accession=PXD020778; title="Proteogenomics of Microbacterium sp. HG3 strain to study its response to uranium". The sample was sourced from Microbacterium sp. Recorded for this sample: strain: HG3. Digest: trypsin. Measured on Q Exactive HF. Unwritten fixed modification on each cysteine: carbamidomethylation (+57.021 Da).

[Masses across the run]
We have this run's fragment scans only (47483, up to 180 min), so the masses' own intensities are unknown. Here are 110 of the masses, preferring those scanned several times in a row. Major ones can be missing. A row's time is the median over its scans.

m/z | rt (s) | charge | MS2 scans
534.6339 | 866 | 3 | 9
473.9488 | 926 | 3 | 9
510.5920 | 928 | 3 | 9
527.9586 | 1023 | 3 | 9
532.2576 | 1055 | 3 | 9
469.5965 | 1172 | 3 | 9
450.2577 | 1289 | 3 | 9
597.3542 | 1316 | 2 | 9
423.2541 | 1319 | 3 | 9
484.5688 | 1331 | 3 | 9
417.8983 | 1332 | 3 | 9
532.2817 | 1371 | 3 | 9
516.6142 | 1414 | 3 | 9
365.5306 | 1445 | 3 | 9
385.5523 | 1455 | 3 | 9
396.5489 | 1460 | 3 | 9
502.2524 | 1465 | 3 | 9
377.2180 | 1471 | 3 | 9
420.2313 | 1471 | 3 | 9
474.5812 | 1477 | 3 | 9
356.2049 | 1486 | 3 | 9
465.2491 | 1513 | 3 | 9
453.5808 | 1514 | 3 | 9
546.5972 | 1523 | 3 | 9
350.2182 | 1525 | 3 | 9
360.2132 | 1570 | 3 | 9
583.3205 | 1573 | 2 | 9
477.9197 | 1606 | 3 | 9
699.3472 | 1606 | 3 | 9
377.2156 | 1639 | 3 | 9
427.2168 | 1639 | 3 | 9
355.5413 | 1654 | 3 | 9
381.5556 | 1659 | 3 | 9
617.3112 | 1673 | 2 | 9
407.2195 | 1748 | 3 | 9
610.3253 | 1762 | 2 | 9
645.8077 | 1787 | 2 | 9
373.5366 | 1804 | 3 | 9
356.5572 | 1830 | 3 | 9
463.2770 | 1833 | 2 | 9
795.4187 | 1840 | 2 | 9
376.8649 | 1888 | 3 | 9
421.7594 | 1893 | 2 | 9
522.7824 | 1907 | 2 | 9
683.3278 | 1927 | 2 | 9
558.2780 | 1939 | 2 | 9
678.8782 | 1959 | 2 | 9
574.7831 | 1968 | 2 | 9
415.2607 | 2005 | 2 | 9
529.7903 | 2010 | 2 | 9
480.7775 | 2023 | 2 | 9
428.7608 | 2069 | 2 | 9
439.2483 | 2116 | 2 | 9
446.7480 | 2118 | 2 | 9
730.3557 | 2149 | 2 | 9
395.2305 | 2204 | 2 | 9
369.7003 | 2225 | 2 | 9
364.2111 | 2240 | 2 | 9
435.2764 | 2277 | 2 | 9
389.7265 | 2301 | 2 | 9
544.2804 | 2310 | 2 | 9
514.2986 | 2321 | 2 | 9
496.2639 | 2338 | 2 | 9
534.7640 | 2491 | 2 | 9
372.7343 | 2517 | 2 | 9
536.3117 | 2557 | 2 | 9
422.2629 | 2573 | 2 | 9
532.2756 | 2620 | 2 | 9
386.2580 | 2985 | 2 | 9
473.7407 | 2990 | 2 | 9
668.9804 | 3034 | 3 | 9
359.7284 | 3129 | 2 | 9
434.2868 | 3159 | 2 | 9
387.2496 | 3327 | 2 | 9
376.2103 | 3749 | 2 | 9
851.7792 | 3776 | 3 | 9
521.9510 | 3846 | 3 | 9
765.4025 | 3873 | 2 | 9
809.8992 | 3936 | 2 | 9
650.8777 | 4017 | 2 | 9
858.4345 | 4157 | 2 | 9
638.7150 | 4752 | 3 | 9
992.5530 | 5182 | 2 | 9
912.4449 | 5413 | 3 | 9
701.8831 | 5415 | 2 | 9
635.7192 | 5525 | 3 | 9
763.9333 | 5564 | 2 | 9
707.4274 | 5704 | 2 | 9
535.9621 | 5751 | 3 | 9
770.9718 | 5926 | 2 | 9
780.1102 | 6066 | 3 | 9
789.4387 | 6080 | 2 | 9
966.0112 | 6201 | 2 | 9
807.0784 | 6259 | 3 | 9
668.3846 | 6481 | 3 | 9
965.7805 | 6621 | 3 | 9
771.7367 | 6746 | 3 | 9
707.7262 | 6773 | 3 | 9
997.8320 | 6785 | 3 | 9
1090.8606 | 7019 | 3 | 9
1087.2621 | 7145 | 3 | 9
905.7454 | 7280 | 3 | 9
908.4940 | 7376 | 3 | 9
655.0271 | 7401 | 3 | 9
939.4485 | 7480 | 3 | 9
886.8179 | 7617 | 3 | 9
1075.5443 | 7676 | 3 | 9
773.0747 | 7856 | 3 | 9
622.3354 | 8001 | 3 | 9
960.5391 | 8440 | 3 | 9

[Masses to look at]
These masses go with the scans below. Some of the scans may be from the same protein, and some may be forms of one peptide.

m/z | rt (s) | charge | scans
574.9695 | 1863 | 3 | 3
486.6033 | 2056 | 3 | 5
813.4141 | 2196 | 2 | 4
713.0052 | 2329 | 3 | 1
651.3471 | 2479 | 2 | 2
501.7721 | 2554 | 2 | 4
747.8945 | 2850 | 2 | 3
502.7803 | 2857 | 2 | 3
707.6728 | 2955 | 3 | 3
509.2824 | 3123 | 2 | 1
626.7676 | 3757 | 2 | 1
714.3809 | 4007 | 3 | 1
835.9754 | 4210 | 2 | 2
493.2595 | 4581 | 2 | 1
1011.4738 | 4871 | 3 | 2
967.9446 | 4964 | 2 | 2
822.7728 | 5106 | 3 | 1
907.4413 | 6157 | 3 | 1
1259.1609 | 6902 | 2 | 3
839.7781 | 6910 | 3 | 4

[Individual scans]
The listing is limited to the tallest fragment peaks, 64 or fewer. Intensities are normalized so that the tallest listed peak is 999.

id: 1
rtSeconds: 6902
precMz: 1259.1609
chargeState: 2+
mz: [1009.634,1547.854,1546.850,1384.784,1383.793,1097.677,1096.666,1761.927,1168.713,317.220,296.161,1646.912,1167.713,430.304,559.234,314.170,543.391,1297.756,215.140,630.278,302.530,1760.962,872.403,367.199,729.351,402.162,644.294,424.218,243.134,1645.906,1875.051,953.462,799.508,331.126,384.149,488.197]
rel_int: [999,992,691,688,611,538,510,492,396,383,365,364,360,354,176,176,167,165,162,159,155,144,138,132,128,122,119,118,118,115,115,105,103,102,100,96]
Best match: EIAAGSDLDVYSEASPLGQAILGLK
Est. probability: 0.99
Fragment ions: 215.14 -> a2; 243.13 -> b2; 296.16 -> b3-H2O; 314.17 -> b3; 317.22 -> y3; 331.13 -> int. AGSD; 367.20 -> b4-H2O; 424.22 -> b5-H2O; 430.30 -> y4; 543.39 -> y5; 644.29 -> b7; 799.51 -> y8; 872.40 -> b9; 953.46 -> b10-H2O; 1009.63 -> y10; 1096.67 -> y11; 1097.68 -> y11 iso1; 1167.71 -> y12; 1168.71 -> y12 iso1; 1383.79 -> y14; 1546.85 -> y15; 1547.85 -> y15 iso1; 1645.91 -> y16; 1760.96 -> y17

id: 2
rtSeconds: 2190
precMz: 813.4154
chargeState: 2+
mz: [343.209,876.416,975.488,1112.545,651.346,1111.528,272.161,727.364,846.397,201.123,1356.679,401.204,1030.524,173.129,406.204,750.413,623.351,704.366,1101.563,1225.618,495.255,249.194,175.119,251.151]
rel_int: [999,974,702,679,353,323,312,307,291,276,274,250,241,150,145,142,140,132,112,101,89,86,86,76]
Best match: SLAELHVGDQVASGSR
Est. probability: 0.99
Fragment ions: 173.13 -> a2; 175.12 -> y1; 201.12 -> b2; 251.15 -> int. LH; 272.16 -> b3; 401.20 -> b4; 406.20 -> y4; 623.35 -> a6; 651.35 -> b6; 704.37 -> y7; 750.41 -> b7; 876.42 -> y9; 975.49 -> y10; 1112.55 -> y11; 1225.62 -> y12
Apparently also in the isolation window: ATPPASAALTSEADPAR, charge 2, m/z 813.41; its peaks: 343.21 -> y3; 846.40 -> y8; 1030.52 -> y10; 1356.68 -> y14

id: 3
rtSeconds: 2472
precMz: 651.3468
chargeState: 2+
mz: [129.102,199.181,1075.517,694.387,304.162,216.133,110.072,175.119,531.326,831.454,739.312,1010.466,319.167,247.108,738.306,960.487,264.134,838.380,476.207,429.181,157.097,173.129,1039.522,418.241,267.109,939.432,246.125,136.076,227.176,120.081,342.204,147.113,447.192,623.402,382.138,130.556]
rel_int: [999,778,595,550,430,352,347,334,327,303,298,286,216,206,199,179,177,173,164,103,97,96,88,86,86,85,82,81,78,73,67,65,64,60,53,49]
Best match: LIDEHYLVGSR
Est. probability: 0.70
Competing matches: LLDEHYLVGSR (0.30)
The sequence fits with Ile and with Leu.
Fragment ions (first sequence): 110.07 -> imm. H; 129.10 -> int. VG-CO; 136.08 -> imm. Y; 157.10 -> int. VG; 175.12 -> y1; 199.18 -> a2; 227.18 -> b2; 267.11 -> int. EH; 342.20 -> b3; 382.14 -> int. DEH; 418.24 -> y4; 531.33 -> y5; 694.39 -> y6; 831.45 -> y7; 960.49 -> y8; 1075.52 -> y9

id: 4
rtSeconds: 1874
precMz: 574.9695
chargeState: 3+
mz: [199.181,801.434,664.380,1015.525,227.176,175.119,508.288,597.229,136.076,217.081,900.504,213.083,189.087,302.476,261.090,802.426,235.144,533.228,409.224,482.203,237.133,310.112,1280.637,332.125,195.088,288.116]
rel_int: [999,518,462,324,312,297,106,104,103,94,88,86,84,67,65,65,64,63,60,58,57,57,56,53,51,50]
Best match: LLSEAGHDVHGVVAYR
Est. probability: 0.99
Fragment ions: 136.08 -> imm. Y; 175.12 -> y1; 189.09 -> int. SE-CO; 195.09 -> int. GH; 199.18 -> a2; 217.08 -> int. SE; 227.18 -> b2; 237.13 -> int. VH; 310.11 -> int. GHD; 409.22 -> y3; 508.29 -> y4; 664.38 -> y6; 801.43 -> y7; 900.50 -> y8; 1015.53 -> y9; 1280.64 -> y12

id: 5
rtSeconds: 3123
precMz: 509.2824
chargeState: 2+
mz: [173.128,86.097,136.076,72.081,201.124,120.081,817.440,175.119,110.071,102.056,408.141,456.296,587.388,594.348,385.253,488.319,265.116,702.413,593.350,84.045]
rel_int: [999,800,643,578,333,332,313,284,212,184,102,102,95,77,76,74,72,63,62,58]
Best match: SLDDVTVLR
Est. probability: 0.99
Fragment ions: 72.08 -> imm. V; 86.10 -> imm. L/I; 173.13 -> a2; 175.12 -> y1; 201.12 -> b2; 488.32 -> y4; 587.39 -> y5; 702.41 -> y6; 817.44 -> y7

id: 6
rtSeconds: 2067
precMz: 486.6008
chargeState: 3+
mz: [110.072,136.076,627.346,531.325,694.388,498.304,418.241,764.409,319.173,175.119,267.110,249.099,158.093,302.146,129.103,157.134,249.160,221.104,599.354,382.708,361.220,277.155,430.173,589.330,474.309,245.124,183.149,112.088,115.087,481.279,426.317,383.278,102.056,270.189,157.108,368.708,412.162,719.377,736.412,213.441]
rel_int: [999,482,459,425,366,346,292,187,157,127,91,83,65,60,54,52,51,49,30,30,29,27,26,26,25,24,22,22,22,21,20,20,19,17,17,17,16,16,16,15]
Best match: RLIDEHYLVGSR
Est. probability: 0.70
Competing matches: RLLDEHYLVGSR (0.30)
The sequence fits with Ile and with Leu.
Fragment ions (first sequence): 102.06 -> imm. E; 110.07 -> imm. H; 112.09 -> imm. R-NH3; 136.08 -> imm. Y; 157.11 -> y1-H2O; 158.09 -> y1-NH3; 175.12 -> y1; 245.12 -> y2-NH3; 249.10 -> int. EH-H2O; 249.16 -> int. YL-CO; 267.11 -> int. EH; 270.19 -> b2; 277.16 -> int. YL; 302.15 -> y3-NH3; 319.17 -> y3; 382.71 -> b6^2; 383.28 -> b3; 412.16 -> int. EHY-H2O; 418.24 -> y4; 430.17 -> int. EHY; 481.28 -> b4-NH3; 498.30 -> b4; 531.33 -> y5; 599.35 -> a5; 627.35 -> b5; 694.39 -> y6; 736.41 -> a6; 764.41 -> b6

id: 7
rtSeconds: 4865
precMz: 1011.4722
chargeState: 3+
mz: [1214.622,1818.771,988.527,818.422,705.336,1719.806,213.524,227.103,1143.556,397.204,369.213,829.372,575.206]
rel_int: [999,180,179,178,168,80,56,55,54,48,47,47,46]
Best match: GTDDWTSAGVVSHGEYGVPEGLISSCPVR
Est. probability: 0.60
Competing matches: something else (0.40)
Fragment ions: 227.10 -> int. PE; 575.21 -> b5; 705.34 -> y6; 818.42 -> y7; 988.53 -> y9; 1214.62 -> y11; 1818.77 -> b18

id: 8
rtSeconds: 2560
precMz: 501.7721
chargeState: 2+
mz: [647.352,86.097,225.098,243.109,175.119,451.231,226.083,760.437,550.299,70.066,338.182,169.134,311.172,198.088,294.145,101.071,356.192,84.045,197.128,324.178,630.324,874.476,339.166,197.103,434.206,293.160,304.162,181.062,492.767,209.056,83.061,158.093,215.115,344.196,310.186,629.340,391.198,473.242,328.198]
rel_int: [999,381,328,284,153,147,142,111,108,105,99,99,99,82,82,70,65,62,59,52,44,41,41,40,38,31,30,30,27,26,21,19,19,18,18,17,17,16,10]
Best match: QNIPVFER
Est. probability: 0.99
Fragment ions: 70.07 -> imm. P; 84.05 -> imm. E-H2O; 86.10 -> imm. L/I; 101.07 -> a1; 158.09 -> y1-NH3; 169.13 -> int. PV-CO; 175.12 -> y1; 197.13 -> int. PV; 215.12 -> a2; 225.10 -> b2-H2O; 226.08 -> b2-NH3; 243.11 -> b2; 304.16 -> y2; 324.18 -> y5^2; 328.20 -> a3; 338.18 -> b3-H2O; 339.17 -> b3-NH3; 344.20 -> int. PVF; 356.19 -> b3; 434.21 -> y3-NH3; 451.23 -> y3; 473.24 -> int. PVFE; 492.77 -> parent-H2O^2; 550.30 -> y4; 629.34 -> y5-H2O; 630.32 -> y5-NH3; 647.35 -> y5; 760.44 -> y6; 874.48 -> y7

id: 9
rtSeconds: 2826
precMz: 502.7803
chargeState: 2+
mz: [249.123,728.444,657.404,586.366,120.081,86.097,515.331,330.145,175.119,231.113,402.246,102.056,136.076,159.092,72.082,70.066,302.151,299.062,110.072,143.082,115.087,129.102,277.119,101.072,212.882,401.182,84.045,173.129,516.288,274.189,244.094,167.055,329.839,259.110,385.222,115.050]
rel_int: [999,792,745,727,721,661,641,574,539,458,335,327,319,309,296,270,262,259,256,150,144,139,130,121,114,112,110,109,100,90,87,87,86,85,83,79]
Best match: EFAAALQVR
Est. probability: 0.99
Fragment ions: 72.08 -> imm. V; 84.05 -> imm. E-H2O; 86.10 -> imm. L/I; 101.07 -> imm. Q; 102.06 -> a1; 115.09 -> int. AA-CO; 120.08 -> imm. F; 143.08 -> int. AA; 175.12 -> y1; 249.12 -> a2; 259.11 -> b2-H2O; 274.19 -> y2; 277.12 -> b2; 330.15 -> b3-H2O; 385.22 -> y3-NH3; 401.18 -> b4-H2O; 402.25 -> y3; 515.33 -> y4; 586.37 -> y5; 657.40 -> y6; 728.44 -> y7

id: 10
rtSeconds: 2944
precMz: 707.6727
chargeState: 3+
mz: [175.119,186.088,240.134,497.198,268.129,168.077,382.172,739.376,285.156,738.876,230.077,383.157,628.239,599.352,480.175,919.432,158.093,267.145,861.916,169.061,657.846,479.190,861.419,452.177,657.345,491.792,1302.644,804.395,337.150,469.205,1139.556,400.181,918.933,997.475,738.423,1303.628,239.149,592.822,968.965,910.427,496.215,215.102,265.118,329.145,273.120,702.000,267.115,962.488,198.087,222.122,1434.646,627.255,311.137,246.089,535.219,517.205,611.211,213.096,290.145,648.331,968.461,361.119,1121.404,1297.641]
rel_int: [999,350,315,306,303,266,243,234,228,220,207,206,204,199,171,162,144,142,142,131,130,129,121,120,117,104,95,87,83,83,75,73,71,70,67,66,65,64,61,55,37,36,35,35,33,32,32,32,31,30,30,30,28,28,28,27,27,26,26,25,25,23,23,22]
Best match: QGVDNMYESDQVRPVLDR
Est. probability: 0.99
Fragment ions: 158.09 -> a2; 168.08 -> b2-H2O; 169.06 -> b2-NH3; 175.12 -> y1; 186.09 -> b2; 215.10 -> int. VD; 230.08 -> int. DN; 246.09 -> int. NM; 267.15 -> b3-H2O; 268.13 -> b3-NH3; 273.12 -> y2-NH3; 285.16 -> b3; 290.15 -> y2; 329.15 -> int. VDN; 361.12 -> int. DNM; 382.17 -> b4-H2O; 383.16 -> b4-NH3; 400.18 -> b4; 491.79 -> y8^2; 496.22 -> b5-H2O; 497.20 -> b5-NH3; 592.82 -> y10^2; 599.35 -> y5; 627.26 -> b6-H2O; 628.24 -> b6-NH3; 648.33 -> y11-H2O^2; 657.35 -> y11^2; 657.85 -> y11^2 iso1; 702.00 -> parent-NH3^3; 738.42 -> y6-NH3; 738.88 -> y12^2; 739.38 -> y12^2 iso1; 804.40 -> y13^2; 861.42 -> y14^2; 861.92 -> y14^2 iso1; 910.43 -> y15-NH3^2; 918.93 -> y15^2; 968.46 -> y16^2

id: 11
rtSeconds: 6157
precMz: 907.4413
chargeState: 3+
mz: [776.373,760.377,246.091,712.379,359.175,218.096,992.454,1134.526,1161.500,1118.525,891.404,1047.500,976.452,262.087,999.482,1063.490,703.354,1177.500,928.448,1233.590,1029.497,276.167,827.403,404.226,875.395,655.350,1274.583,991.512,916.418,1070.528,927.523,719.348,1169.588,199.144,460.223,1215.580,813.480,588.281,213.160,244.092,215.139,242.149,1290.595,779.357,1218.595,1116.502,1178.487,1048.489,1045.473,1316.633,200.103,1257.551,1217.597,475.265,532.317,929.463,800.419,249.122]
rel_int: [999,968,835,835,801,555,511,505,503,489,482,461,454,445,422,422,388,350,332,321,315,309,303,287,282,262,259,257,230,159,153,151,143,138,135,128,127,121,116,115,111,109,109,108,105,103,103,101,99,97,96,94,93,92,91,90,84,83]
Best match: unassigned
Seems to contain ions of: NMITGAAQMDGAILVVAATDGPM[+15.9949]AQTR, charge 3, m/z 907.11; its peaks: 246.09 -> b2; 276.17 -> y2; 359.18 -> b3; 404.23 -> y3; 460.22 -> b4; 475.27 -> y4; 588.28 -> b6; 719.35 -> y6; 776.37 -> y7; 891.40 -> y8; 1063.49 -> y10; 1134.53 -> y11; 1161.50 -> b12; 1233.59 -> y12; 1274.58 -> b13

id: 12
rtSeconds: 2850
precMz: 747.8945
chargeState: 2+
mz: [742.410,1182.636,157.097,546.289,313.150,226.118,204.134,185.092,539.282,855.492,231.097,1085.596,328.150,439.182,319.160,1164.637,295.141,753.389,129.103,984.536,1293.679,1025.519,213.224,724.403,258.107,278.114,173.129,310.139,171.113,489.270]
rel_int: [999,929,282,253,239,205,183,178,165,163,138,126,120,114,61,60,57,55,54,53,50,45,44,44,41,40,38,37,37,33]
Best match: SPQPTEIPVGGIDGK
Est. probability: 0.99
Fragment ions: 129.10 -> y1-H2O; 157.10 -> a2; 171.11 -> int. GI; 185.09 -> b2; 204.13 -> y2; 226.12 -> int. PQ; 231.10 -> int. TE; 295.14 -> b3-H2O; 310.14 -> int. PTE-H2O; 313.15 -> b3; 319.16 -> y3; 328.15 -> int. PTE; 489.27 -> y5; 539.28 -> int. PVGGID; 546.29 -> y6; 724.40 -> y8-H2O; 742.41 -> y8; 753.39 -> b7; 855.49 -> y9; 984.54 -> y10; 1085.60 -> y11; 1164.64 -> y12-H2O; 1182.64 -> y12; 1293.68 -> y13-NH3

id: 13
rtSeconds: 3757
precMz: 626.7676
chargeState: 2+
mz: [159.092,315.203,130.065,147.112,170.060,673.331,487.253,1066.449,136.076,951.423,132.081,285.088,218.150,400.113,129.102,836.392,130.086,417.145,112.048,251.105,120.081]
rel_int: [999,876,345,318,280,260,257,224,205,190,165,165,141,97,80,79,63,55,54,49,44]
Best match: WDDYWGDPAK
Est. probability: 0.99
Fragment ions: 129.10 -> y1-H2O; 130.09 -> y1-NH3; 136.08 -> imm. Y; 147.11 -> y1; 159.09 -> imm. W; 218.15 -> y2; 315.20 -> y3; 417.15 -> b3; 487.25 -> y5; 673.33 -> y6; 836.39 -> y7; 951.42 -> y8; 1066.45 -> y9

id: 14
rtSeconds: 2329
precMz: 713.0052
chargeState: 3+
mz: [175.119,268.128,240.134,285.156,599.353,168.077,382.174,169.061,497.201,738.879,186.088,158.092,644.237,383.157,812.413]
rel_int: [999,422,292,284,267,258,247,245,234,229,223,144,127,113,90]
Relative to scan 10, the neutral mass is about 16.00 Da heavier. The peaks in common include that scan's b2, b3, y1, y5 and y12^2.
Best match: QGVDNM[+15.9949]YESDQVRPVLDR
Est. probability: 0.90
Fragment ions: 158.09 -> a2; 168.08 -> b2-H2O; 169.06 -> b2-NH3; 175.12 -> y1; 186.09 -> b2; 268.13 -> b3-NH3; 285.16 -> b3; 382.17 -> b4-H2O; 383.16 -> b4-NH3; 497.20 -> b5-NH3; 599.35 -> y5; 644.24 -> b6-NH3; 738.88 -> y12^2

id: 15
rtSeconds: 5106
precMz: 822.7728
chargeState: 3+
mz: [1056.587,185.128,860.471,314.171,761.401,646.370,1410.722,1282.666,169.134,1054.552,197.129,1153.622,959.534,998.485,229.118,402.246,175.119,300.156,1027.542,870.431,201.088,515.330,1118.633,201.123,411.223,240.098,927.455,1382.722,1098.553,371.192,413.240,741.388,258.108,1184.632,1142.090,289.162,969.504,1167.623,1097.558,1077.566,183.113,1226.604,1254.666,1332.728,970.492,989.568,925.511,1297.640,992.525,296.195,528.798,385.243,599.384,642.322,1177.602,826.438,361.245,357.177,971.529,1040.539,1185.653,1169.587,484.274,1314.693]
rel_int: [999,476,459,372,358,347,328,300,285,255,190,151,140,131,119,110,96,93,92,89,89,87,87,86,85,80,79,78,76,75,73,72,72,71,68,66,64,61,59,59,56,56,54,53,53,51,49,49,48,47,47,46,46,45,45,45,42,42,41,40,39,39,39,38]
Best match: IAEVAADRVEVEQPVVDMIINR
Est. probability: 0.99
Fragment ions: 169.13 -> int. PV-CO; 175.12 -> y1; 185.13 -> b2; 197.13 -> int. PV; 201.09 -> int. AE; 201.12 -> int. EV-CO; 229.12 -> int. EV; 240.10 -> int. EQ-H2O; 258.11 -> int. EQ; 289.16 -> y2; 296.20 -> int. PVV; 300.16 -> int. AEV; 314.17 -> b3; 357.18 -> int. VEQ; 371.19 -> int. AEVA; 385.24 -> a4; 402.25 -> y3; 411.22 -> int. PVVD; 413.24 -> b4; 484.27 -> b5; 515.33 -> y4; 528.80 -> y9^2; 646.37 -> y5; 761.40 -> y6; 826.44 -> b8; 860.47 -> y7; 925.51 -> b9; 959.53 -> y8; 1027.54 -> y18^2; 1054.55 -> b10; 1056.59 -> y9; 1153.62 -> b11; 1167.62 -> y10-NH3; 1254.67 -> a12; 1282.67 -> b12; 1382.72 -> a13; 1410.72 -> b13

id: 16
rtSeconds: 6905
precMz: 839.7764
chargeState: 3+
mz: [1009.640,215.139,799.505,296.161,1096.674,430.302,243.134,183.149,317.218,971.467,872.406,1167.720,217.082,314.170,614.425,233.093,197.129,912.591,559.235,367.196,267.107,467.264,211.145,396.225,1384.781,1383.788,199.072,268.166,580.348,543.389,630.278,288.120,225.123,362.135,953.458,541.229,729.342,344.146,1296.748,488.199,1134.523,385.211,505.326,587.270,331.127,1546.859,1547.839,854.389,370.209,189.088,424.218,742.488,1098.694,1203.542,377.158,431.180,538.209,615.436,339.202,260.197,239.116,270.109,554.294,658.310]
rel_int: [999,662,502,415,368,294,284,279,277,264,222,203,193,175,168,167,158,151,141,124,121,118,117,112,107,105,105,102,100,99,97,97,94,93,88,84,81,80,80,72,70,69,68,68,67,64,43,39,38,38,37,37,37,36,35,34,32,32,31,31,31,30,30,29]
The same neutral mass as scan 1, in a different charge state and at about the same time. The peaks in common include that scan's y4, y5, y8, y10, y11, y12, y14 and y15.
Best match: EIAAGSDLDVYSEASPLGQAILGLK
Est. probability: 0.99
Fragment ions: 183.15 -> int. PL-CO; 189.09 -> int. SE-CO; 199.07 -> int. SE-H2O; 211.15 -> int. PL; 215.14 -> a2; 217.08 -> int. SE; 225.12 -> b2-H2O; 243.13 -> b2; 260.20 -> y2; 268.17 -> int. PLG; 270.11 -> int. SEA-H2O; 288.12 -> int. SEA; 296.16 -> b3-H2O; 314.17 -> b3; 317.22 -> y3; 331.13 -> int. AGSD; 344.15 -> int. DLD; 367.20 -> b4-H2O; 370.21 -> int. LGQA; 385.21 -> b4; 396.23 -> int. PLGQ; 424.22 -> b5-H2O; 430.30 -> y4; 431.18 -> int. SDLD; 467.26 -> int. PLGQA; 505.33 -> y10^2; 543.39 -> y5; 580.35 -> int. PLGQAI; 614.43 -> y6; 742.49 -> y7; 799.51 -> y8; 854.39 -> b9-H2O; 872.41 -> b9; 912.59 -> y9; 953.46 -> b10-H2O; 971.47 -> b10; 1009.64 -> y10; 1096.67 -> y11; 1134.52 -> b11; 1167.72 -> y12; 1203.54 -> b12-H2O; 1296.75 -> y13; 1383.79 -> y14; 1384.78 -> y14 iso1; 1546.86 -> y15

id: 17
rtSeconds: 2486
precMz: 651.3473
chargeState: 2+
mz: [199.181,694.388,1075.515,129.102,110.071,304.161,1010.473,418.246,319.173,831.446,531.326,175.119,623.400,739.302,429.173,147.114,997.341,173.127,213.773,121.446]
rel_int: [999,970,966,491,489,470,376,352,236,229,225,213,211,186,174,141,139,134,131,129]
Best match: LIDEHYLVGSR
Est. probability: 0.70
Competing matches: LLDEHYLVGSR (0.30)
The sequence fits with Ile and with Leu.
Fragment ions (first sequence): 110.07 -> imm. H; 175.12 -> y1; 199.18 -> a2; 319.17 -> y3; 531.33 -> y5; 694.39 -> y6; 831.45 -> y7; 1075.52 -> y9

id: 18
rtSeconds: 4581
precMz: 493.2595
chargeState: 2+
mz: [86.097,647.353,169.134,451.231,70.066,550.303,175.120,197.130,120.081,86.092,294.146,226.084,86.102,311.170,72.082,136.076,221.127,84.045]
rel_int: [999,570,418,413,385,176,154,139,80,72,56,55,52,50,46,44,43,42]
Compared with scan 8, the neutral mass is about 17.03 Da lighter. Recurring here: scan 8's y1, y3, y4 and y5. Moved by the same mass: scan 8's b2 to 226.08.
Best match: [-17.0265]-QNIPVFER
Est. probability: 0.99
Fragment ions: 70.07 -> imm. P; 72.08 -> imm. V; 84.05 -> a1; 86.10 -> imm. L/I; 120.08 -> imm. F; 169.13 -> int. PV-CO; 175.12 -> y1; 197.13 -> int. PV; 226.08 -> b2; 311.17 -> a3; 451.23 -> y3; 550.30 -> y4; 647.35 -> y5

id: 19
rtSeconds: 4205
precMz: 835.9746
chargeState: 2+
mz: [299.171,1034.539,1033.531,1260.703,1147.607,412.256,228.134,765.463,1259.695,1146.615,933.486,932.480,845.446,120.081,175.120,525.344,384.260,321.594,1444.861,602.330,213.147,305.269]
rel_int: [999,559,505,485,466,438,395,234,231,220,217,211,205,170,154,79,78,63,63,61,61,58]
Best match: INAILITSGSVAEQVR
Est. probability: 0.99
Fragment ions: 175.12 -> y1; 228.13 -> b2; 299.17 -> b3; 384.26 -> a4; 412.26 -> b4; 525.34 -> b5; 602.33 -> y5; 845.45 -> y8; 932.48 -> y9; 933.49 -> y9 iso1; 1033.53 -> y10; 1034.54 -> y10 iso1; 1146.62 -> y11; 1259.70 -> y12

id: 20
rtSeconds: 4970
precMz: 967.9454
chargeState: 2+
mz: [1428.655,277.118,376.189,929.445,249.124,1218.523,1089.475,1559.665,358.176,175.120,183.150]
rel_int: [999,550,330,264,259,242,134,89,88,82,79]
Best match: EFVMPLECPECGTPLR
Est. probability: 0.90
Fragment ions: 175.12 -> y1; 249.12 -> a2; 277.12 -> b2; 358.18 -> b3-H2O; 376.19 -> b3; 929.45 -> y8; 1089.48 -> y9; 1218.52 -> y10; 1428.66 -> y12

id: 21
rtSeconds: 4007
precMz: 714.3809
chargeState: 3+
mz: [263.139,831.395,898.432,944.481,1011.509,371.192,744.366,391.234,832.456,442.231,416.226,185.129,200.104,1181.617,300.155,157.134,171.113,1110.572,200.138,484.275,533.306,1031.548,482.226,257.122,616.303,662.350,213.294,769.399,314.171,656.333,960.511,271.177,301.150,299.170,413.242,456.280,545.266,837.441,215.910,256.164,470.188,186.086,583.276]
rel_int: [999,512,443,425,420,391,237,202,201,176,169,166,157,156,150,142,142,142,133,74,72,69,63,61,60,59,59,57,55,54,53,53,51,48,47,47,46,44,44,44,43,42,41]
Best match: AGATKPNEEIVAQGLEAAKPF
Est. probability: 0.99
Fragment ions: 171.11 -> int. VA; 186.09 -> int. QG; 200.10 -> b3; 200.14 -> int. AK; 257.12 -> int. AQG; 263.14 -> y2; 271.18 -> int. AAK; 299.17 -> int. VAQ; 300.16 -> int. GLE; 301.15 -> b4; 314.17 -> int. LEA; 371.19 -> int. GLEA; 391.23 -> y3; 413.24 -> int. EIVA; 470.19 -> int. PNEE; 533.31 -> y5; 583.28 -> int. PNEEI; 662.35 -> y6; 832.46 -> y8; 898.43 -> b9; 960.51 -> y9; 1011.51 -> b10; 1031.55 -> y10; 1110.57 -> b11; 1181.62 -> b12

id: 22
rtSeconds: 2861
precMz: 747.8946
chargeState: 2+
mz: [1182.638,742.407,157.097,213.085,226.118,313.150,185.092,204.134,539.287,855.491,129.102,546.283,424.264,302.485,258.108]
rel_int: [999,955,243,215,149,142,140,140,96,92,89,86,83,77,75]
The same precursor as scan 12 and at about the same time. The peaks in common include scan 12's b2, b3, y2, y6, y8, y9 and y12.
Best match: SPQPTEIPVGGIDGK
Est. probability: 0.90
Fragment ions: 129.10 -> y1-H2O; 157.10 -> a2; 185.09 -> b2; 204.13 -> y2; 226.12 -> int. PQ; 313.15 -> b3; 546.28 -> y6; 742.41 -> y8; 855.49 -> y9; 1182.64 -> y12

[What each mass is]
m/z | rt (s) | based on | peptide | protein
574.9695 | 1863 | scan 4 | LLSEAGHDVHGVVAYR | Uroporphyrinogen-III synthase (A0ACD4B4N8)
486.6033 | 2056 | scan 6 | RLIDEHYLVGSR (I or L uncertain) | Transcriptional regulator (A0A147EME8)
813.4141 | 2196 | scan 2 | SLAELHVGDQVASGSR | -
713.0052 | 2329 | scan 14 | QGVDNM[+15.9949]YESDQVRPVLDR | -
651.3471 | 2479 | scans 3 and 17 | LIDEHYLVGSR (I or L uncertain) | Transcriptional regulator (A0A147EME8)
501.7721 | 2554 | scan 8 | QNIPVFER | -
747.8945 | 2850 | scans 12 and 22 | SPQPTEIPVGGIDGK | -
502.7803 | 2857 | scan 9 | EFAAALQVR | -
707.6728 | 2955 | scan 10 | QGVDNMYESDQVRPVLDR | -
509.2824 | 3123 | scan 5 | SLDDVTVLR | -
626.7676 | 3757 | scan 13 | WDDYWGDPAK | -
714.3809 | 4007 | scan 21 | AGATKPNEEIVAQGLEAAKPF | -
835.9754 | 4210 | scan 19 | INAILITSGSVAEQVR | Uroporphyrinogen-III synthase (A0ACD4B4N8)
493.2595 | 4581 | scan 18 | [-17.0265]-QNIPVFER | -
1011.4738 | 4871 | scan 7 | GTDDWTSAGVVSHGEYGVPEGLISSCPVR (uncertain) | -
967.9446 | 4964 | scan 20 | EFVMPLECPECGTPLR | -
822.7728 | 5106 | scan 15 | IAEVAADRVEVEQPVVDMIINR | -
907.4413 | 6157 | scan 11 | unknown | -
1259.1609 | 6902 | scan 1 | EIAAGSDLDVYSEASPLGQAILGLK | greA
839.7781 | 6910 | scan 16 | EIAAGSDLDVYSEASPLGQAILGLK | greA

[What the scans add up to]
- Scans 3, 6 and 17: 2 peptides of Transcriptional regulator (NS220_18785, A0A147EME8, Microbacterium testaceum). These scans cover residues 30-41 of its 114 residues.
- Scans 4 and 19: 2 peptides of Uroporphyrinogen-III synthase (NMQ05_16295, A0ACD4B4N8, Microbacterium maritypicum). These scans cover residues 156-171 and 190-205 of its 265 residues.